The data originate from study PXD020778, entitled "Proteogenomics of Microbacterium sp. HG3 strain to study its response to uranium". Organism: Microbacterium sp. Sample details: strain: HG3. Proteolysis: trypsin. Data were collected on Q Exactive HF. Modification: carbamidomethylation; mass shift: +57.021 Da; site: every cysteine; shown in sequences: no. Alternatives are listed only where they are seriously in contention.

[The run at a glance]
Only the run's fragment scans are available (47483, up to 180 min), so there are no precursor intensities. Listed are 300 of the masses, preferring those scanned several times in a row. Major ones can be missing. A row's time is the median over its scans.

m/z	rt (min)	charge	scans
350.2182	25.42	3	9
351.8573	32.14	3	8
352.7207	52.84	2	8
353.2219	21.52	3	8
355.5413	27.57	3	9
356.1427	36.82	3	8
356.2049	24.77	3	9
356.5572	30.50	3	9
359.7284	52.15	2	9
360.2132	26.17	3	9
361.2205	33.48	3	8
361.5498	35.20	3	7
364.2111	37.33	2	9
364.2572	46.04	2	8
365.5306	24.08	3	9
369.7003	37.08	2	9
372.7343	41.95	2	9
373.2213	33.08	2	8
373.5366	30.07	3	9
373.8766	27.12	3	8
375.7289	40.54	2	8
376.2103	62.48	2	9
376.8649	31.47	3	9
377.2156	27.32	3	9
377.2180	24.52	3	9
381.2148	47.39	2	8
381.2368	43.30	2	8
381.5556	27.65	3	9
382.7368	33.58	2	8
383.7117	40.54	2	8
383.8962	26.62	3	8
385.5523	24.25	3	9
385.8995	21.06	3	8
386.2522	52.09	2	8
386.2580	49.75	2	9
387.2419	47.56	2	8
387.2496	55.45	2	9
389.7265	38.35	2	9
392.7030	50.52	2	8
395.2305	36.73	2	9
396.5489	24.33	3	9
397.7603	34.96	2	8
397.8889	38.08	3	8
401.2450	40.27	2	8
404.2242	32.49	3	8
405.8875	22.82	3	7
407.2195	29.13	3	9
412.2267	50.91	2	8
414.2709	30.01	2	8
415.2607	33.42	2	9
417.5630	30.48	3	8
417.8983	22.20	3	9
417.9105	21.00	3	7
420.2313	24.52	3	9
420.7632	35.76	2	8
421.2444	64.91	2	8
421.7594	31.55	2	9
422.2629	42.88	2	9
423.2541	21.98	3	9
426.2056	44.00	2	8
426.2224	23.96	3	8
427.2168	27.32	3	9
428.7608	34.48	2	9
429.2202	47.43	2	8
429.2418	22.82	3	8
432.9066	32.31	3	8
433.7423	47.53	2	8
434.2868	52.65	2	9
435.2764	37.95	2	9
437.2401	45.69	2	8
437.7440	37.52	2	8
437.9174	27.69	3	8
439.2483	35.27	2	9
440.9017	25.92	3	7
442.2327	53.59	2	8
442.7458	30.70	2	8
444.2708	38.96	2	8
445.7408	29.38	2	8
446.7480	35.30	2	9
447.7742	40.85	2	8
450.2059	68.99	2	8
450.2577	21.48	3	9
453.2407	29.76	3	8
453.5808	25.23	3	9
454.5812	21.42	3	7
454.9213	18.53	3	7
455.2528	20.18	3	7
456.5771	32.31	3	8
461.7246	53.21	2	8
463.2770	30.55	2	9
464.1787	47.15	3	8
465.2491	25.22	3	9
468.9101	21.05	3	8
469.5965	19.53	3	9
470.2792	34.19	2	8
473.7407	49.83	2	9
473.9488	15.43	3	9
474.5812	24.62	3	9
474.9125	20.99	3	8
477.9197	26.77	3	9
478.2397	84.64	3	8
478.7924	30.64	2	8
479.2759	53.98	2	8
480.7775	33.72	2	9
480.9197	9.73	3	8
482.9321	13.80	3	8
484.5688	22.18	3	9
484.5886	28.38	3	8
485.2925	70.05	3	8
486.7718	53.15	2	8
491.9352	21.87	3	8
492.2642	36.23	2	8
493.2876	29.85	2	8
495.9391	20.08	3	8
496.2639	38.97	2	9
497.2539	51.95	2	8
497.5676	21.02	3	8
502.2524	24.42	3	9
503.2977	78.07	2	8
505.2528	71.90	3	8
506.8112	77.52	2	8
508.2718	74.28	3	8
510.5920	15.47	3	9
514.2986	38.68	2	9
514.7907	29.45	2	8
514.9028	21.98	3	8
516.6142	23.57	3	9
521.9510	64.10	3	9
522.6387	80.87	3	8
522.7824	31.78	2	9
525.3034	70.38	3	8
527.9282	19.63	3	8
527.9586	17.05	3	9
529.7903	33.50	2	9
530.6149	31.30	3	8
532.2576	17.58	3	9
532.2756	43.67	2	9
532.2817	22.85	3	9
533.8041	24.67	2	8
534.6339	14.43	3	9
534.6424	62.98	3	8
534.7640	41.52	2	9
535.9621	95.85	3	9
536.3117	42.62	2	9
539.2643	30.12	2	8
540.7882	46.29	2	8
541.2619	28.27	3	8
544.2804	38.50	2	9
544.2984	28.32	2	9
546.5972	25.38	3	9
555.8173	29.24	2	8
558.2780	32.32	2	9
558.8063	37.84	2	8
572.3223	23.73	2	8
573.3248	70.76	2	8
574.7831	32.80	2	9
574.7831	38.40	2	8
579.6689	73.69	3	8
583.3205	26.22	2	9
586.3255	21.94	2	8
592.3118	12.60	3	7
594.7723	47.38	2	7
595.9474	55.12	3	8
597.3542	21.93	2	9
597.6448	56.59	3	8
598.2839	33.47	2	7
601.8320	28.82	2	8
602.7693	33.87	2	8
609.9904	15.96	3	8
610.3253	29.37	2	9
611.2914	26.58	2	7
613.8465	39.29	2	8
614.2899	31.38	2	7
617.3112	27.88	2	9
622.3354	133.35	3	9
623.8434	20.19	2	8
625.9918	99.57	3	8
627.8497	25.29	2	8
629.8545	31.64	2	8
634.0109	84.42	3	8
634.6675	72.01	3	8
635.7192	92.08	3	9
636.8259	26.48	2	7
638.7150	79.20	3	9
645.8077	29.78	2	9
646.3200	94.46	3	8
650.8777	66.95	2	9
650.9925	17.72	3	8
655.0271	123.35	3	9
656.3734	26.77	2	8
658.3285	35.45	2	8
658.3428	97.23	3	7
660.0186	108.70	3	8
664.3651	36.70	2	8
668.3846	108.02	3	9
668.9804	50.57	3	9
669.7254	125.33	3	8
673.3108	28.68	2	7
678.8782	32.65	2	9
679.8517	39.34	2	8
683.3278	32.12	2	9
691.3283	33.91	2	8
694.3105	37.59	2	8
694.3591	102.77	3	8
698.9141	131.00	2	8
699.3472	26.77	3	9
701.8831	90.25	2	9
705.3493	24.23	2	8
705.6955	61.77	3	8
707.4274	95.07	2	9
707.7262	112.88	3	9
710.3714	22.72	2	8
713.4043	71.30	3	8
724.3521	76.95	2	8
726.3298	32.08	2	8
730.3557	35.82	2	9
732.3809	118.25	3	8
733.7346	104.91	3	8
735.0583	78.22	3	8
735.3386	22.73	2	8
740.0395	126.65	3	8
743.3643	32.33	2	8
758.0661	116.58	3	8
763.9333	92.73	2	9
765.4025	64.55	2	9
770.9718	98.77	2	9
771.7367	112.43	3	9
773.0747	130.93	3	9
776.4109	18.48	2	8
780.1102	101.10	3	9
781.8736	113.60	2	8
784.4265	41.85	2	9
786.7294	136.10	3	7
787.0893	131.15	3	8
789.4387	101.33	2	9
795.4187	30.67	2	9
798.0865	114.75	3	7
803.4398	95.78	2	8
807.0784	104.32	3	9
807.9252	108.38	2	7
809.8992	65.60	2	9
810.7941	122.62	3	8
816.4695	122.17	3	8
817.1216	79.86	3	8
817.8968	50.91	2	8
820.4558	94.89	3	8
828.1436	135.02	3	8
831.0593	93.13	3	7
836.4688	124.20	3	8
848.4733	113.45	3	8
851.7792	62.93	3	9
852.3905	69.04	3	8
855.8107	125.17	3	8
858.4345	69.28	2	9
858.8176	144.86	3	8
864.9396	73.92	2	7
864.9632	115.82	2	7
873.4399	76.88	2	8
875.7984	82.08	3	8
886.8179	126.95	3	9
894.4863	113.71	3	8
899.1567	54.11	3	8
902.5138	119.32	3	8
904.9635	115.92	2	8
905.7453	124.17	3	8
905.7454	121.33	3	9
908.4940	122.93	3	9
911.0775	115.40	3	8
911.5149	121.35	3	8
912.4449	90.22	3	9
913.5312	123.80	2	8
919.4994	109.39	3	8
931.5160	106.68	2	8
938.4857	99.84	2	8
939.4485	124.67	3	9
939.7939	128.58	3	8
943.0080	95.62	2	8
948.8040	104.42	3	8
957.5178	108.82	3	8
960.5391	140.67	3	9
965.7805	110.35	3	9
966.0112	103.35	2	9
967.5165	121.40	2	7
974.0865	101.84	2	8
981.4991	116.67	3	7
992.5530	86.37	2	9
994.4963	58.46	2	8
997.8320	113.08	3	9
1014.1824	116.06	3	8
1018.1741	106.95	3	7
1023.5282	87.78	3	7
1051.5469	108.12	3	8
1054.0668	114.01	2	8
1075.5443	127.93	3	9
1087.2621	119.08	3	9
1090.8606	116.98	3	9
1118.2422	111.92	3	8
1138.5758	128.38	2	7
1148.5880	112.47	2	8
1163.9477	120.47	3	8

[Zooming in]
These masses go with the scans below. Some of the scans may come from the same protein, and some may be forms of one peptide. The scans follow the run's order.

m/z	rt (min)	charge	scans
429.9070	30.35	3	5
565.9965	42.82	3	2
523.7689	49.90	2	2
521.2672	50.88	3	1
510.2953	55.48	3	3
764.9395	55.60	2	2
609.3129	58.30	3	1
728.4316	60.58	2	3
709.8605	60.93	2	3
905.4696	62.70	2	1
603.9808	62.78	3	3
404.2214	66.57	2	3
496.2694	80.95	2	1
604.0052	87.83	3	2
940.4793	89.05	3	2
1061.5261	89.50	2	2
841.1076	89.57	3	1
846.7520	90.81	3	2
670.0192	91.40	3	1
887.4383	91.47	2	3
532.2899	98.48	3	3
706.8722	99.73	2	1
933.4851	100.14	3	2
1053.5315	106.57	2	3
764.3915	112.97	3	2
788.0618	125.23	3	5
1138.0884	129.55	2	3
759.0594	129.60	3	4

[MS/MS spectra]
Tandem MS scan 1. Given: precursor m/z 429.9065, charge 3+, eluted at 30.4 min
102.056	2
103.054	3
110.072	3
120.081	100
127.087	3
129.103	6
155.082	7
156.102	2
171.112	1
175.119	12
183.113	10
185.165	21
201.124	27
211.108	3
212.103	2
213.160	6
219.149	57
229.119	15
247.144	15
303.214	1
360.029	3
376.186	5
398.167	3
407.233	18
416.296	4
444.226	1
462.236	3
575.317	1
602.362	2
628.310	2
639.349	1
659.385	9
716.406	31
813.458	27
What each peak is:
175.119 → y1+
303.214 → y2+
416.296 → y3+
602.362 → y5+
659.385 → y6+
716.406 → y7+
813.458 → y8+
407.233 → y8++
247.144 → b2+
376.186 → b3+
219.149 → a2+
127.087 → internal-PG-CO
155.082 → internal-PG
201.124 → internal-VE-CO
211.108 → internal-VE-H2O
212.103 → internal-PGG
229.119 → internal-VE
398.167 → internal-PGGGE
102.056 → Imm-E
120.081 → Imm-F
Assignment: FVEVPGGGEIKR
How sure: 0.99
Lower-ranked matches: nothing close
Protein: Polyphosphate kinase (ppk, A0AAJ5V9S4, Microbacterium maritypicum)

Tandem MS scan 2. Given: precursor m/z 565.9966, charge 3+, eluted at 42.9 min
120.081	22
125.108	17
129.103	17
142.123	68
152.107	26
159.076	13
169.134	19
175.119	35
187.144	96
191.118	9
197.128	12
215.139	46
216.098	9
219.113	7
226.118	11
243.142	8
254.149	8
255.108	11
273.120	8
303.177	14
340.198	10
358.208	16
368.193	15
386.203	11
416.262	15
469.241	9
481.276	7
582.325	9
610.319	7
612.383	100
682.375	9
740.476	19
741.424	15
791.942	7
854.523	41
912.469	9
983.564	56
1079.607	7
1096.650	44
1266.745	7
What each peak is:
175.119 → y1+
303.177 → y2+
416.262 → y3+
612.383 → y5+
740.476 → y6+
854.523 → y7+
983.564 → y8+
1096.650 → y9+
1266.745 → y11+
741.424 → y14++
791.942 → y15++
215.139 → b2+
197.128 → b2-H2O+
254.149 → b3-H2O+
469.241 → b6-H2O+
582.325 → b7-H2O+
187.144 → a2+
159.076 → internal-TG
216.098 → internal-TGG
273.120 → internal-GGTG
340.198 → internal-NKP
Assignment: LTGGTGLLENKPVLQR
How sure: 0.99
Lower-ranked matches: nothing close

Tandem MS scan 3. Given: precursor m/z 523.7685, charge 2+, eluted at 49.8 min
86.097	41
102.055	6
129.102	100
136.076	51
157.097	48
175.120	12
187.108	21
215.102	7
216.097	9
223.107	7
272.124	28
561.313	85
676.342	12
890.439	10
What each peak is:
175.120 → y1+
561.313 → y5+
676.342 → y6+
890.439 → y8+
157.097 → b2+
272.124 → b3+
129.102 → a2+
187.108 → internal-VD-CO
215.102 → internal-VD
Assignment: GVDVDPAAFR
How sure: 0.99
Lower-ranked matches: nothing close
Protein: SAM-dependent methyltransferase (F6W70_14160, A0AAD3X1M5, Microbacterium maritypicum)

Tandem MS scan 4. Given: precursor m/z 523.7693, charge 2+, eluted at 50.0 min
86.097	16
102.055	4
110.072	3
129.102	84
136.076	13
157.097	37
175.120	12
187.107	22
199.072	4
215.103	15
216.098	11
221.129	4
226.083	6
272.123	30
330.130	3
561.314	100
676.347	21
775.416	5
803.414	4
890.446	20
The same precursor as scan 3 and at about the same time. Recurring here: that scan's b2+, b3+, y1+, y5+, y6+ and y8+.
What each peak is:
175.120 → y1+
561.314 → y5+
676.347 → y6+
775.416 → y7+
890.446 → y8+
157.097 → b2+
272.123 → b3+
129.102 → a2+
187.107 → internal-VD-CO
215.103 → internal-VD
330.130 → internal-DVD
Assignment: GVDVDPAAFR
How sure: 0.99
Lower-ranked matches: nothing close
Protein: SAM-dependent methyltransferase (F6W70_14160, A0AAD3X1M5, Microbacterium maritypicum)

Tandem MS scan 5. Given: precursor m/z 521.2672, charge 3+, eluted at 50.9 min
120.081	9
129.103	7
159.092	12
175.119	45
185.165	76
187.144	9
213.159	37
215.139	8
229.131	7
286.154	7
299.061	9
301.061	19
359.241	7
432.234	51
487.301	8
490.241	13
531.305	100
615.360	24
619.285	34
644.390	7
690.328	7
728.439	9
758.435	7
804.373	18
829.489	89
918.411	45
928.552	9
What each peak is:
175.119 → y1+
432.234 → y3+
531.305 → y4+
644.390 → y5+
758.435 → y6+
490.241 → b4+
619.285 → b5+
690.328 → b6+
804.373 → b7+
918.411 → b8+
229.131 → y2-NH3+
286.154 → internal-VW
120.081 → Imm-F
159.092 → Imm-W
Assignment: ARFDEANNIVWAR
How sure: 0.99
Lower-ranked matches: nothing close
Protein: Polyphosphate kinase (ppk, A0AAJ5V9S4, Microbacterium maritypicum)
Likely interfering peptide: IVTLQQALR (2+), giving b2+ 213.159, y3+ 359.241, y4+ 487.301, y5+ 615.360, y6+ 728.439, y7+ 829.489

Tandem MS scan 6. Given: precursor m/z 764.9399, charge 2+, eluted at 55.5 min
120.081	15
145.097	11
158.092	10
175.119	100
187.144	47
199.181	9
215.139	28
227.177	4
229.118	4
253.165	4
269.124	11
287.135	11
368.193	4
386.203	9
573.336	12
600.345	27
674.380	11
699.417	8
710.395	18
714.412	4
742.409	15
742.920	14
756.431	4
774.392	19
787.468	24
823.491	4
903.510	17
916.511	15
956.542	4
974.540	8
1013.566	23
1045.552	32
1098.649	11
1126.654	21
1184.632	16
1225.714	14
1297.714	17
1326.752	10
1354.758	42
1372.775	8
What each peak is:
175.119 → y1+
573.336 → y5+
674.380 → y6+
787.468 → y7+
916.511 → y8+
1045.552 → y9+
714.412 → y12++
215.139 → b2+
742.409 → b6+
956.542 → b8+
1013.566 → b9+
1126.654 → b10+
1225.714 → b11+
1354.758 → b12+
158.092 → y1-NH3+
287.135 → y2-NH3+
386.203 → y3-NH3+
1184.632 → y10-NH3+
1297.714 → y11-NH3+
187.144 → a2+
1098.649 → a10+
756.431 → precursor-NH3++
199.181 → internal-II-CO
227.177 → internal-II
229.118 → internal-VE
Assignment: TIIREELTGIVER
How sure: 0.99
Lower-ranked matches: nothing close

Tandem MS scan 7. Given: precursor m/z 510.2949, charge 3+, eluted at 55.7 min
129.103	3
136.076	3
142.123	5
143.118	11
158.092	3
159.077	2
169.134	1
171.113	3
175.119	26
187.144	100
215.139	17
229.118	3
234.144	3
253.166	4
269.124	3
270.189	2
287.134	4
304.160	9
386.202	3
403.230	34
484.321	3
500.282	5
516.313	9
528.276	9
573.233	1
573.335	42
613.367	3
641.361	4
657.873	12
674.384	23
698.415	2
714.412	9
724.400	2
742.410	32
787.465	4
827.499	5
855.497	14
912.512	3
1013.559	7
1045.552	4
The same neutral mass as scan 6, at another charge and at about the same time. Recurring here: that scan's b6+, b9+, y1+, y5+, y6+, y7+, y9+ and y12++.
What each peak is:
175.119 → y1+
304.160 → y2+
403.230 → y3+
516.313 → y4+
573.335 → y5+
674.384 → y6+
787.465 → y7+
1045.552 → y9+
657.873 → y11++
714.412 → y12++
215.139 → b2+
484.321 → b4+
613.367 → b5+
742.410 → b6+
855.497 → b7+
1013.559 → b9+
158.092 → y1-NH3+
287.134 → y2-NH3+
386.202 → y3-NH3+
724.400 → b6-H2O+
187.144 → a2+
827.499 → a7+
143.118 → internal-GI-CO
159.077 → internal-TG
171.113 → internal-GI
229.118 → internal-VE
528.276 → internal-IREE
Assignment: TIIREELTGIVER
How sure: 0.99
Lower-ranked matches: nothing close

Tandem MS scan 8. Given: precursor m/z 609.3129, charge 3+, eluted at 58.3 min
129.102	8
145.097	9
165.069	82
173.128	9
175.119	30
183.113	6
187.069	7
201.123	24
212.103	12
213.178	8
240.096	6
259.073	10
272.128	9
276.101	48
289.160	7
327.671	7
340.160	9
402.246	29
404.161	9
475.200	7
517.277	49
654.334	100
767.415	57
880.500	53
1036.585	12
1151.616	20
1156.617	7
What each peak is:
175.119 → y1+
289.160 → y2+
402.246 → y3+
517.277 → y4+
654.334 → y5+
327.671 → y5++
767.415 → y6+
880.500 → y7+
1036.585 → y9+
1151.616 → y10+
276.101 → b2+
404.161 → b3+
475.200 → b4+
212.103 → b2-CH4SO+
259.073 → b2-NH3+
340.160 → b3-CH4SO+
173.128 → internal-SL-CO
183.113 → internal-SL-H2O
201.123 → internal-SL
Assignment: M[+15.9949]QQASLDGVLIHDINR
How sure: 0.99
Lower-ranked matches: nothing close

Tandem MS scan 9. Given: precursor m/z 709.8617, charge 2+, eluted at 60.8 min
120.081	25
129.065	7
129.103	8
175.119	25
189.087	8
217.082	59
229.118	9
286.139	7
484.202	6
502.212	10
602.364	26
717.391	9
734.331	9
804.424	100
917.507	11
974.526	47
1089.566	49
What each peak is:
175.119 → y1+
602.364 → y5+
717.391 → y6+
804.424 → y7+
917.507 → y8+
974.526 → y9+
1089.566 → y10+
217.082 → b2+
502.212 → b5+
484.202 → b5-H2O+
189.087 → a2+
229.118 → internal-DL
286.139 → internal-LDG
Assignment: TDLDGISDNITVR
How sure: 0.99
Lower-ranked matches: nothing close
Protein: Polyphosphate kinase (ppk, A0AAJ5V9S4, Microbacterium maritypicum)

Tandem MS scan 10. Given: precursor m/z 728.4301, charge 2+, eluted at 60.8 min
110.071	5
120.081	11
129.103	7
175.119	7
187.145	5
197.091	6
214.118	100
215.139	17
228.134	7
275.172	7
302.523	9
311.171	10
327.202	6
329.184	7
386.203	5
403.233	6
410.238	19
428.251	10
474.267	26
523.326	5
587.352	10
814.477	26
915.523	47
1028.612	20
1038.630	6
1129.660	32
What each peak is:
275.172 → y2+
403.233 → y3+
474.267 → y4+
587.352 → y5+
814.477 → y8+
915.523 → y9+
1028.612 → y10+
1129.660 → y11+
214.118 → b2+
327.202 → b3+
428.251 → b4+
129.103 → y1-H2O+
386.203 → y3-NH3+
197.091 → b2-NH3+
410.238 → b4-H2O+
523.326 → b5-H2O+
187.145 → internal-IT-CO
215.139 → internal-IT
228.134 → internal-NI
311.171 → internal-NIT-H2O
329.184 → internal-NIT
Assignment: VNITITGAVIAQQK
How sure: 0.99
Lower-ranked matches: nothing close

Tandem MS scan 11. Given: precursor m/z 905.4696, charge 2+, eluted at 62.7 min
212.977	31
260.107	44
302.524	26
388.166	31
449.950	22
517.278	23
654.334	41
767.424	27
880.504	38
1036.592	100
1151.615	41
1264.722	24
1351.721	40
Relative to scan 8, the neutral mass is about 15.99 Da lighter. The peaks in common include that scan's y4+, y5+, y6+, y7+, y9+ and y10+. Shifted by that mass: scan 8's b2+ to 260.107, b3+ to 388.166.
What each peak is:
517.278 → y4+
654.334 → y5+
767.424 → y6+
880.504 → y7+
1036.592 → y9+
1151.615 → y10+
1264.722 → y11+
1351.721 → y12+
260.107 → b2+
388.166 → b3+
Assignment: MQQASLDGVLIHDINR
How sure: 0.99
Lower-ranked matches: nothing close

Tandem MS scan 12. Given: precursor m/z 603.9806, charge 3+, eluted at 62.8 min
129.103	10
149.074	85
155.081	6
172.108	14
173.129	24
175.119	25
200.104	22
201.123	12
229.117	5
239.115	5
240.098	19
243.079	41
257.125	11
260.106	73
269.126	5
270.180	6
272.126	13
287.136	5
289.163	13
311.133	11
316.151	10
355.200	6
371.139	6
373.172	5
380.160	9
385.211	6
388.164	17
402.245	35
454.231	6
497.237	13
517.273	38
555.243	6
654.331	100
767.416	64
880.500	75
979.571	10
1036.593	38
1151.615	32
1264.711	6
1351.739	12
The same neutral mass as scan 11, in a different charge state and at about the same time. The peaks in common include that scan's y4+, y5+, y6+, y7+, y9+, y10+, y11+ and y12+.
What each peak is:
175.119 → y1+
289.163 → y2+
402.245 → y3+
517.273 → y4+
654.331 → y5+
767.416 → y6+
880.500 → y7+
979.571 → y8+
1036.593 → y9+
1151.615 → y10+
1264.711 → y11+
1351.739 → y12+
260.106 → b2+
388.164 → b3+
243.079 → b2-NH3+
371.139 → b3-NH3+
172.108 → internal-QA-CO
173.129 → internal-SL-CO
200.104 → internal-QA
201.123 → internal-SL
229.117 → internal-LD
257.125 → internal-QQ
269.126 → internal-QAS-H2O
270.180 → internal-GVL
272.126 → internal-DGV
287.136 → internal-QAS
316.151 → internal-SLD
373.172 → internal-SLDG
385.211 → internal-LDGV
Assignment: MQQASLDGVLIHDINR
How sure: 0.99
Lower-ranked matches: nothing close

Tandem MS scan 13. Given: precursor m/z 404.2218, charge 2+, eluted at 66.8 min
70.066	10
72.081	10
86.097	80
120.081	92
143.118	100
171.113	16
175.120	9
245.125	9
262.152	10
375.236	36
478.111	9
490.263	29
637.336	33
What each peak is:
175.120 → y1+
262.152 → y2+
375.236 → y3+
490.263 → y4+
637.336 → y5+
171.113 → b2+
245.125 → y2-NH3+
143.118 → a2+
86.097 → Imm-L/I
120.081 → Imm-F
Assignment: GLFDLSR
How sure: 0.99
Lower-ranked matches: nothing close
Protein: Polyphosphate kinase (ppk, A0AAJ5V9S4, Microbacterium maritypicum)

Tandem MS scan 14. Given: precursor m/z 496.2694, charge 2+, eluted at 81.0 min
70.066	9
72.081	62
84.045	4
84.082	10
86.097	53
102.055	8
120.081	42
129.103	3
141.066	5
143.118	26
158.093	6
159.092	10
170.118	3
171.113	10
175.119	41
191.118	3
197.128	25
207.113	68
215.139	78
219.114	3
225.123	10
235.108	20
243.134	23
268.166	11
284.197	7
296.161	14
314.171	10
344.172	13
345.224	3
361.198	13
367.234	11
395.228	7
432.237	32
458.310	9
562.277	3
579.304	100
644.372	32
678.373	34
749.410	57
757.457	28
What each peak is:
175.119 → y1+
361.198 → y2+
432.237 → y3+
579.304 → y4+
678.373 → y5+
749.410 → y6+
243.134 → b2+
314.171 → b3+
158.093 → y1-NH3+
344.172 → y2-NH3+
562.277 → y4-NH3+
225.123 → b2-H2O+
296.161 → b3-H2O+
395.228 → b4-H2O+
102.055 → a1+
215.139 → a2+
143.118 → internal-AV-CO
171.113 → internal-AV
191.118 → internal-FA-CO
219.114 → internal-FA
284.197 → internal-LAV
72.081 → Imm-V
84.045 → Imm-E-H2O
86.097 → Imm-L/I
120.081 → Imm-F
159.092 → Imm-W
Assignment: ELAVFAWR
How sure: 0.45
Lower-ranked matches: EIAVFAWR 0.45
The I/L forms fit the peaks equally well.
Protein: Adenylosuccinate lyase (purB, A0ACD4BAY7, Microbacterium maritypicum)

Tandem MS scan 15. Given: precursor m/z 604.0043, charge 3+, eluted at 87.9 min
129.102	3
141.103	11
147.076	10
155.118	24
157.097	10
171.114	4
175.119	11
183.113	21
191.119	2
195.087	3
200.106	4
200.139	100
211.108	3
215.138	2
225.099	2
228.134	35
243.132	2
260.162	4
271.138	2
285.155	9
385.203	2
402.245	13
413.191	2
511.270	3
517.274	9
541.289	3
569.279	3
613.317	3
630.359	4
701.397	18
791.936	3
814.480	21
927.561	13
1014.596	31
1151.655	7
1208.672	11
What each peak is:
175.119 → y1+
402.245 → y3+
517.274 → y4+
630.359 → y5+
701.397 → y6+
814.480 → y7+
927.561 → y8+
1014.596 → y9+
1151.655 → y10+
1208.672 → y11+
791.936 → y15++
228.134 → b2+
285.155 → b3+
211.108 → b2-NH3+
200.139 → a2+
129.102 → internal-GV-CO
157.097 → internal-GV
171.114 → internal-IG
195.087 → internal-GH
225.099 → internal-HS
413.191 → internal-AFGH
Assignment: NIGVAFGHSLLALDNLR
How sure: 0.99
Lower-ranked matches: nothing close
Protein: Adenylosuccinate lyase (purB, A0ACD4BAY7, Microbacterium maritypicum)

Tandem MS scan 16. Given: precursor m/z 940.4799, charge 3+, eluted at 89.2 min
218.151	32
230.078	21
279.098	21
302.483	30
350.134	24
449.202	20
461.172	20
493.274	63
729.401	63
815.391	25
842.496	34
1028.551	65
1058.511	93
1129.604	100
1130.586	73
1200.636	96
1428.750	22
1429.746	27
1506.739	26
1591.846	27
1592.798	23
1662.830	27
What each peak is:
218.151 → y2+
493.274 → y4+
729.401 → y6+
842.496 → y7+
1028.551 → y9+
1129.604 → y10+
1200.636 → y11+
1428.750 → y13+
1662.830 → y15+
815.391 → b8+
1058.511 → b11+
279.098 → internal-YD
350.134 → internal-AYD
449.202 → internal-VAYD
1429.746 → y13+ isotope
Assignment: DADGKTQVSGVVAYDLATGELHVFQAK
How sure: 0.90
Lower-ranked matches: nothing close

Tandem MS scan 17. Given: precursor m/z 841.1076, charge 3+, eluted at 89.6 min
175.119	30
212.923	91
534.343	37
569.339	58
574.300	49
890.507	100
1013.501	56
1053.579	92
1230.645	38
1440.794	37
What each peak is:
175.119 → y1+
574.300 → y5+
1013.501 → y10+
534.343 → b5+
890.507 → b8+
1053.579 → b9+
Assignment: AIVHLVQEYLGADVGDPGIVNGER
How sure: 0.90
Lower-ranked matches: nothing close

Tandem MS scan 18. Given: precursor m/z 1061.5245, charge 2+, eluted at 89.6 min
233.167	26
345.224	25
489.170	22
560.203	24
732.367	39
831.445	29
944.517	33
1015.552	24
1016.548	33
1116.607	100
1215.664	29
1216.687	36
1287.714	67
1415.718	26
What each peak is:
345.224 → y3+
732.367 → y7+
831.445 → y8+
944.517 → y9+
1015.552 → y10+
1116.607 → y11+
1215.664 → y12+
233.167 → a2+
560.203 → internal-PDM[+15.9949]EA
Assignment: FLSPDM[+15.9949]EAVTALVQSGDVAR
How sure: 0.90
Lower-ranked matches: nothing close

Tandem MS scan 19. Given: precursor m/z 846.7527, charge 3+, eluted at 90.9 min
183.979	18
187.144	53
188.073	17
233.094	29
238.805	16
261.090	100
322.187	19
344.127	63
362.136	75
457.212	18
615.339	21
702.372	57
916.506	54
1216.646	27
What each peak is:
615.339 → y5+
702.372 → y6+
916.506 → y8+
1216.646 → y11+
261.090 → b2+
362.136 → b3+
344.127 → b3-H2O+
457.212 → b4-H2O+
233.094 → a2+
Assignment: METLASQFEDAVSNVTISPDKQK
How sure: 0.90
Lower-ranked matches: nothing close

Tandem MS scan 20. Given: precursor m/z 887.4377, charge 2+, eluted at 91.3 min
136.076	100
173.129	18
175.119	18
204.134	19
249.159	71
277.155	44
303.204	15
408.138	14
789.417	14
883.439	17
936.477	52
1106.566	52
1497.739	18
What each peak is:
204.134 → y2+
303.204 → y3+
789.417 → y8+
936.477 → y9+
1106.566 → y11+
1497.739 → y14+
277.155 → b2+
249.159 → a2+
408.138 → internal-YED
136.076 → Imm-Y
Assignment: IYEDFGLFTADAQVGK
How sure: 0.90
Lower-ranked matches: nothing close
Protein: Polyphosphate kinase (ppk, A0AAJ5V9S4, Microbacterium maritypicum)

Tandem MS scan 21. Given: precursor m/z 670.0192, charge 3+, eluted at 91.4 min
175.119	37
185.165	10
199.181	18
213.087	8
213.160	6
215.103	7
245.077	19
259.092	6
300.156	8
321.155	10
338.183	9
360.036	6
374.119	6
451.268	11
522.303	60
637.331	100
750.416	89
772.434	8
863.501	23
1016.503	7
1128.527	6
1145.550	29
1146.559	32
What each peak is:
175.119 → y1+
338.183 → y2+
451.268 → y3+
522.303 → y4+
637.331 → y5+
750.416 → y6+
863.501 → y7+
772.434 → b7+
1016.503 → b9+
1145.550 → b10+
321.155 → y2-NH3+
1128.527 → b10-NH3+
215.103 → internal-VD
245.077 → internal-DE
259.092 → internal-EE
300.156 → internal-IDA
374.119 → internal-DEE
1146.559 → b10+ isotope
Assignment: IKVNSMVDEEIIDALYR
How sure: 0.99
Lower-ranked matches: nothing close
Protein: Polyphosphate kinase (ppk, A0AAJ5V9S4, Microbacterium maritypicum)

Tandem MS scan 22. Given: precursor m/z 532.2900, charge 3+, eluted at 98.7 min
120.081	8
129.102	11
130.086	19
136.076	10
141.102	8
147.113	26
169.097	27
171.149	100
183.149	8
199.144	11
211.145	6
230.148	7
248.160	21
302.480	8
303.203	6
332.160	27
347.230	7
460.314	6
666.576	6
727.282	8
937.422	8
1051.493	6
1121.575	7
What each peak is: no ion series assigned
Assignment: no confident match

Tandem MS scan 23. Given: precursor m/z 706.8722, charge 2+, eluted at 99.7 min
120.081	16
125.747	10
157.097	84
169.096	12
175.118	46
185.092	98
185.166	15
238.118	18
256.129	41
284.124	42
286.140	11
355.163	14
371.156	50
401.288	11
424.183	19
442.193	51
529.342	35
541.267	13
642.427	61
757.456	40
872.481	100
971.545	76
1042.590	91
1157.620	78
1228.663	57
What each peak is:
175.118 → y1+
401.288 → y3+
529.342 → y5+
642.427 → y6+
757.456 → y7+
872.481 → y8+
971.545 → y9+
1042.590 → y10+
1157.620 → y11+
1228.663 → y12+
185.092 → b2+
256.129 → b3+
371.156 → b4+
442.193 → b5+
541.267 → b6+
238.118 → b3-H2O+
424.183 → b5-H2O+
157.097 → a2+
169.096 → internal-PA
284.124 → internal-PAD
286.140 → internal-DAV
355.163 → internal-PADA
Assignment: SPADAVDDLGALLR
How sure: 0.99
Lower-ranked matches: nothing close
Protein: Arginase family protein (PWF71_10330, A0AAJ5SH97, Microbacterium maritypicum)

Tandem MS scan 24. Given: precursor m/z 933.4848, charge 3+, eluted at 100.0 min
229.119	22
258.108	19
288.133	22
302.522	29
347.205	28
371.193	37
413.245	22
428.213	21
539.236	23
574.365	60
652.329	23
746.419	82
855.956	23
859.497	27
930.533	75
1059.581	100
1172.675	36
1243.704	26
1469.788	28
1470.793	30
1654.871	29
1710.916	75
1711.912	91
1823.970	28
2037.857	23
What each peak is:
347.205 → y3+
574.365 → y5+
746.419 → y7+
859.497 → y8+
930.533 → y9+
1059.581 → y10+
1172.675 → y11+
1243.704 → y12+
1469.788 → y14+
1710.916 → y17+
855.956 → y17++
1823.970 → y18+
413.245 → b4+
229.119 → internal-ID
288.133 → internal-TW
371.193 → internal-EALG
1470.793 → y14+ isotope
1711.912 → y17+ isotope
Assignment: AIIDAGM[+15.9949]TWIGPSPEAIEALGDKVTAR
How sure: 0.90
Lower-ranked matches: nothing close

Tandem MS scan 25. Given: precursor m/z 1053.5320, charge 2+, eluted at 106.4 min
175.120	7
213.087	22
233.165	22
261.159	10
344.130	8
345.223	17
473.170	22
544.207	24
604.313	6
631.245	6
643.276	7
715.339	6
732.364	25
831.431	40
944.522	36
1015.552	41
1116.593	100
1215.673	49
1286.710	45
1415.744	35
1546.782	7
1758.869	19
Against scan 18, this peptide measures about 15.99 Da lighter. The peaks in common include that scan's y3+, y7+, y8+, y9+, y10+, y11+ and y12+.
What each peak is:
175.120 → y1+
345.223 → y3+
604.313 → y6+
732.364 → y7+
831.431 → y8+
944.522 → y9+
1015.552 → y10+
1116.593 → y11+
1215.673 → y12+
1286.710 → y13+
1415.744 → y14+
1546.782 → y15+
1758.869 → y17+
261.159 → b2+
715.339 → y7-NH3+
233.165 → a2+
213.087 → internal-PD
344.130 → internal-PDM
473.170 → internal-PDME
544.207 → internal-PDMEA
643.276 → internal-PDMEAV
Assignment: FLSPDMEAVTALVQSGDVAR
How sure: 0.99
Lower-ranked matches: nothing close

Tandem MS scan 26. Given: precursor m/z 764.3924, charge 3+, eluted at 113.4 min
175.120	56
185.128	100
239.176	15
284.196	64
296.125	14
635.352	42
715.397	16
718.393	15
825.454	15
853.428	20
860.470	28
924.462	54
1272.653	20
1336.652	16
What each peak is:
175.120 → y1+
635.352 → y5+
853.428 → y7+
924.462 → y8+
1336.652 → y12+
185.128 → b2+
284.196 → b3+
718.393 → y6-CH4SO+
860.470 → y8-CH4SO+
1272.653 → y12-CH4SO+
Assignment: ALVVGADLTDPESVAAM[+15.9949]FEAIR
How sure: 0.90
Lower-ranked matches: nothing close

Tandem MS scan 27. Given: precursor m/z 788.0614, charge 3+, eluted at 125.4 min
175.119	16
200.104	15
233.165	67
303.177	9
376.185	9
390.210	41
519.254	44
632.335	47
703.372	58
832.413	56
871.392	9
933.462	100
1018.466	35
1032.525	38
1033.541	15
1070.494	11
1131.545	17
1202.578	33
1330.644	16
What each peak is: no ion series assigned
Assignment: unidentified

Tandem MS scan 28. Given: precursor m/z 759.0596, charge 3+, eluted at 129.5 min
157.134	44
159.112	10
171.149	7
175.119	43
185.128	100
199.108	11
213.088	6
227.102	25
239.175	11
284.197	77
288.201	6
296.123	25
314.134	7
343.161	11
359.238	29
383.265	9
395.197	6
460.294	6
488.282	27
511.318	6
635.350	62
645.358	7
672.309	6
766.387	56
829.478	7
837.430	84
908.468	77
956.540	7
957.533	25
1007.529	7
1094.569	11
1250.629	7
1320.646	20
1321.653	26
Relative to scan 26, this peptide measures about 16.00 Da lighter. The peaks in common include that scan's b2+, b3+, y1+ and y5+. Shifted by that mass: that scan's y7+ to 837.430, y8+ to 908.468, y12+ to 1320.646.
What each peak is:
175.119 → y1+
288.201 → y2+
359.238 → y3+
488.282 → y4+
635.350 → y5+
766.387 → y6+
837.430 → y7+
908.468 → y8+
1007.529 → y9+
1094.569 → y10+
1320.646 → y12+
185.128 → b2+
284.197 → b3+
383.265 → b4+
511.318 → b6+
1250.629 → b13-H2O+
157.134 → a2+
199.108 → internal-PE-CO
213.088 → internal-DP
227.102 → internal-PE
296.123 → internal-TDP-H2O
314.134 → internal-TDP
343.161 → internal-VGAD
1321.653 → y12+ isotope
Assignment: ALVVGADLTDPESVAAMFEAIR
How sure: 0.99
Lower-ranked matches: nothing close

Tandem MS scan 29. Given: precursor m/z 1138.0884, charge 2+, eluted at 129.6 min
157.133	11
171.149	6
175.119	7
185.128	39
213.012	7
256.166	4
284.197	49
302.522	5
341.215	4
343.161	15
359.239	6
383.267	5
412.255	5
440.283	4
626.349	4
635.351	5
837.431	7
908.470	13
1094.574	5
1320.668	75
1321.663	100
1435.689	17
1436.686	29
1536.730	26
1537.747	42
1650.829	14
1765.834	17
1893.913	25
Same neutral mass as scan 28, at another charge and at about the same time. The peaks in common include that scan's b4+, y1+, y3+, y5+, y7+, y8+, y10+ and y12+.
What each peak is:
175.119 → y1+
359.239 → y3+
635.351 → y5+
837.431 → y7+
908.470 → y8+
1094.574 → y10+
1320.668 → y12+
1435.689 → y13+
1536.730 → y14+
185.128 → b2+
284.197 → b3+
383.267 → b4+
440.283 → b5+
626.349 → b7+
157.133 → a2+
256.166 → internal-VVG
343.161 → internal-VGAD
1321.663 → y12+ isotope
1436.686 → y13+ isotope
Assignment: ALVVGADLTDPESVAAMFEAIR
How sure: 0.99
Lower-ranked matches: nothing close

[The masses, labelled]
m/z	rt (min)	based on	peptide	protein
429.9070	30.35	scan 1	FVEVPGGGEIKR	ppk
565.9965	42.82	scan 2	LTGGTGLLENKPVLQR	-
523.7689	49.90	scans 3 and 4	GVDVDPAAFR	SAM-dependent methyltransferase (A0AAD3X1M5)
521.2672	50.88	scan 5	ARFDEANNIVWAR	ppk
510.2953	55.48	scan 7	TIIREELTGIVER	-
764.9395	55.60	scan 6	TIIREELTGIVER	-
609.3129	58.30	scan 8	M[+15.9949]QQASLDGVLIHDINR	-
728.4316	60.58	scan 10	VNITITGAVIAQQK	-
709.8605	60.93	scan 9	TDLDGISDNITVR	ppk
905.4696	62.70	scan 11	MQQASLDGVLIHDINR	-
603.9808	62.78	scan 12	MQQASLDGVLIHDINR	-
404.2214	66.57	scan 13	GLFDLSR	ppk
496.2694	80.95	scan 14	ELAVFAWR (I or L uncertain)	purB
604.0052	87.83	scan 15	NIGVAFGHSLLALDNLR	purB
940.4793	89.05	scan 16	DADGKTQVSGVVAYDLATGELHVFQAK	-
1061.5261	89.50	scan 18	FLSPDM[+15.9949]EAVTALVQSGDVAR	-
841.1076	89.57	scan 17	AIVHLVQEYLGADVGDPGIVNGER	-
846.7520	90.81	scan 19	METLASQFEDAVSNVTISPDKQK	-
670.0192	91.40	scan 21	IKVNSMVDEEIIDALYR	ppk
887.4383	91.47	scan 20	IYEDFGLFTADAQVGK	ppk
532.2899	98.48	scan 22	not assigned	-
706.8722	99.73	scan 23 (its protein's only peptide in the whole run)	SPADAVDDLGALLR	Arginase family protein (A0AAJ5SH97) (rests on one peptide)
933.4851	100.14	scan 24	AIIDAGM[+15.9949]TWIGPSPEAIEALGDKVTAR	-
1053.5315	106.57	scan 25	FLSPDMEAVTALVQSGDVAR	-
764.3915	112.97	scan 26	ALVVGADLTDPESVAAM[+15.9949]FEAIR	-
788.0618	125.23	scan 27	not assigned	-
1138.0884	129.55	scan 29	ALVVGADLTDPESVAAMFEAIR	-
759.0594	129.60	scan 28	ALVVGADLTDPESVAAMFEAIR	-

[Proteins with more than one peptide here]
- Scans 1, 5, 9, 13, 20 and 21: 6 peptides of Polyphosphate kinase (ppk, A0AAJ5V9S4, Microbacterium maritypicum). These scans cover residues 212-223, 323-329, 432-444, 495-510, 563-579 and 599-611 of its 721 residues.
- Scans 14 and 15: 2 peptides of Adenylosuccinate lyase (purB, A0ACD4BAY7, Microbacterium maritypicum). These scans cover residues 184-191 and 346-362 of its 460 residues.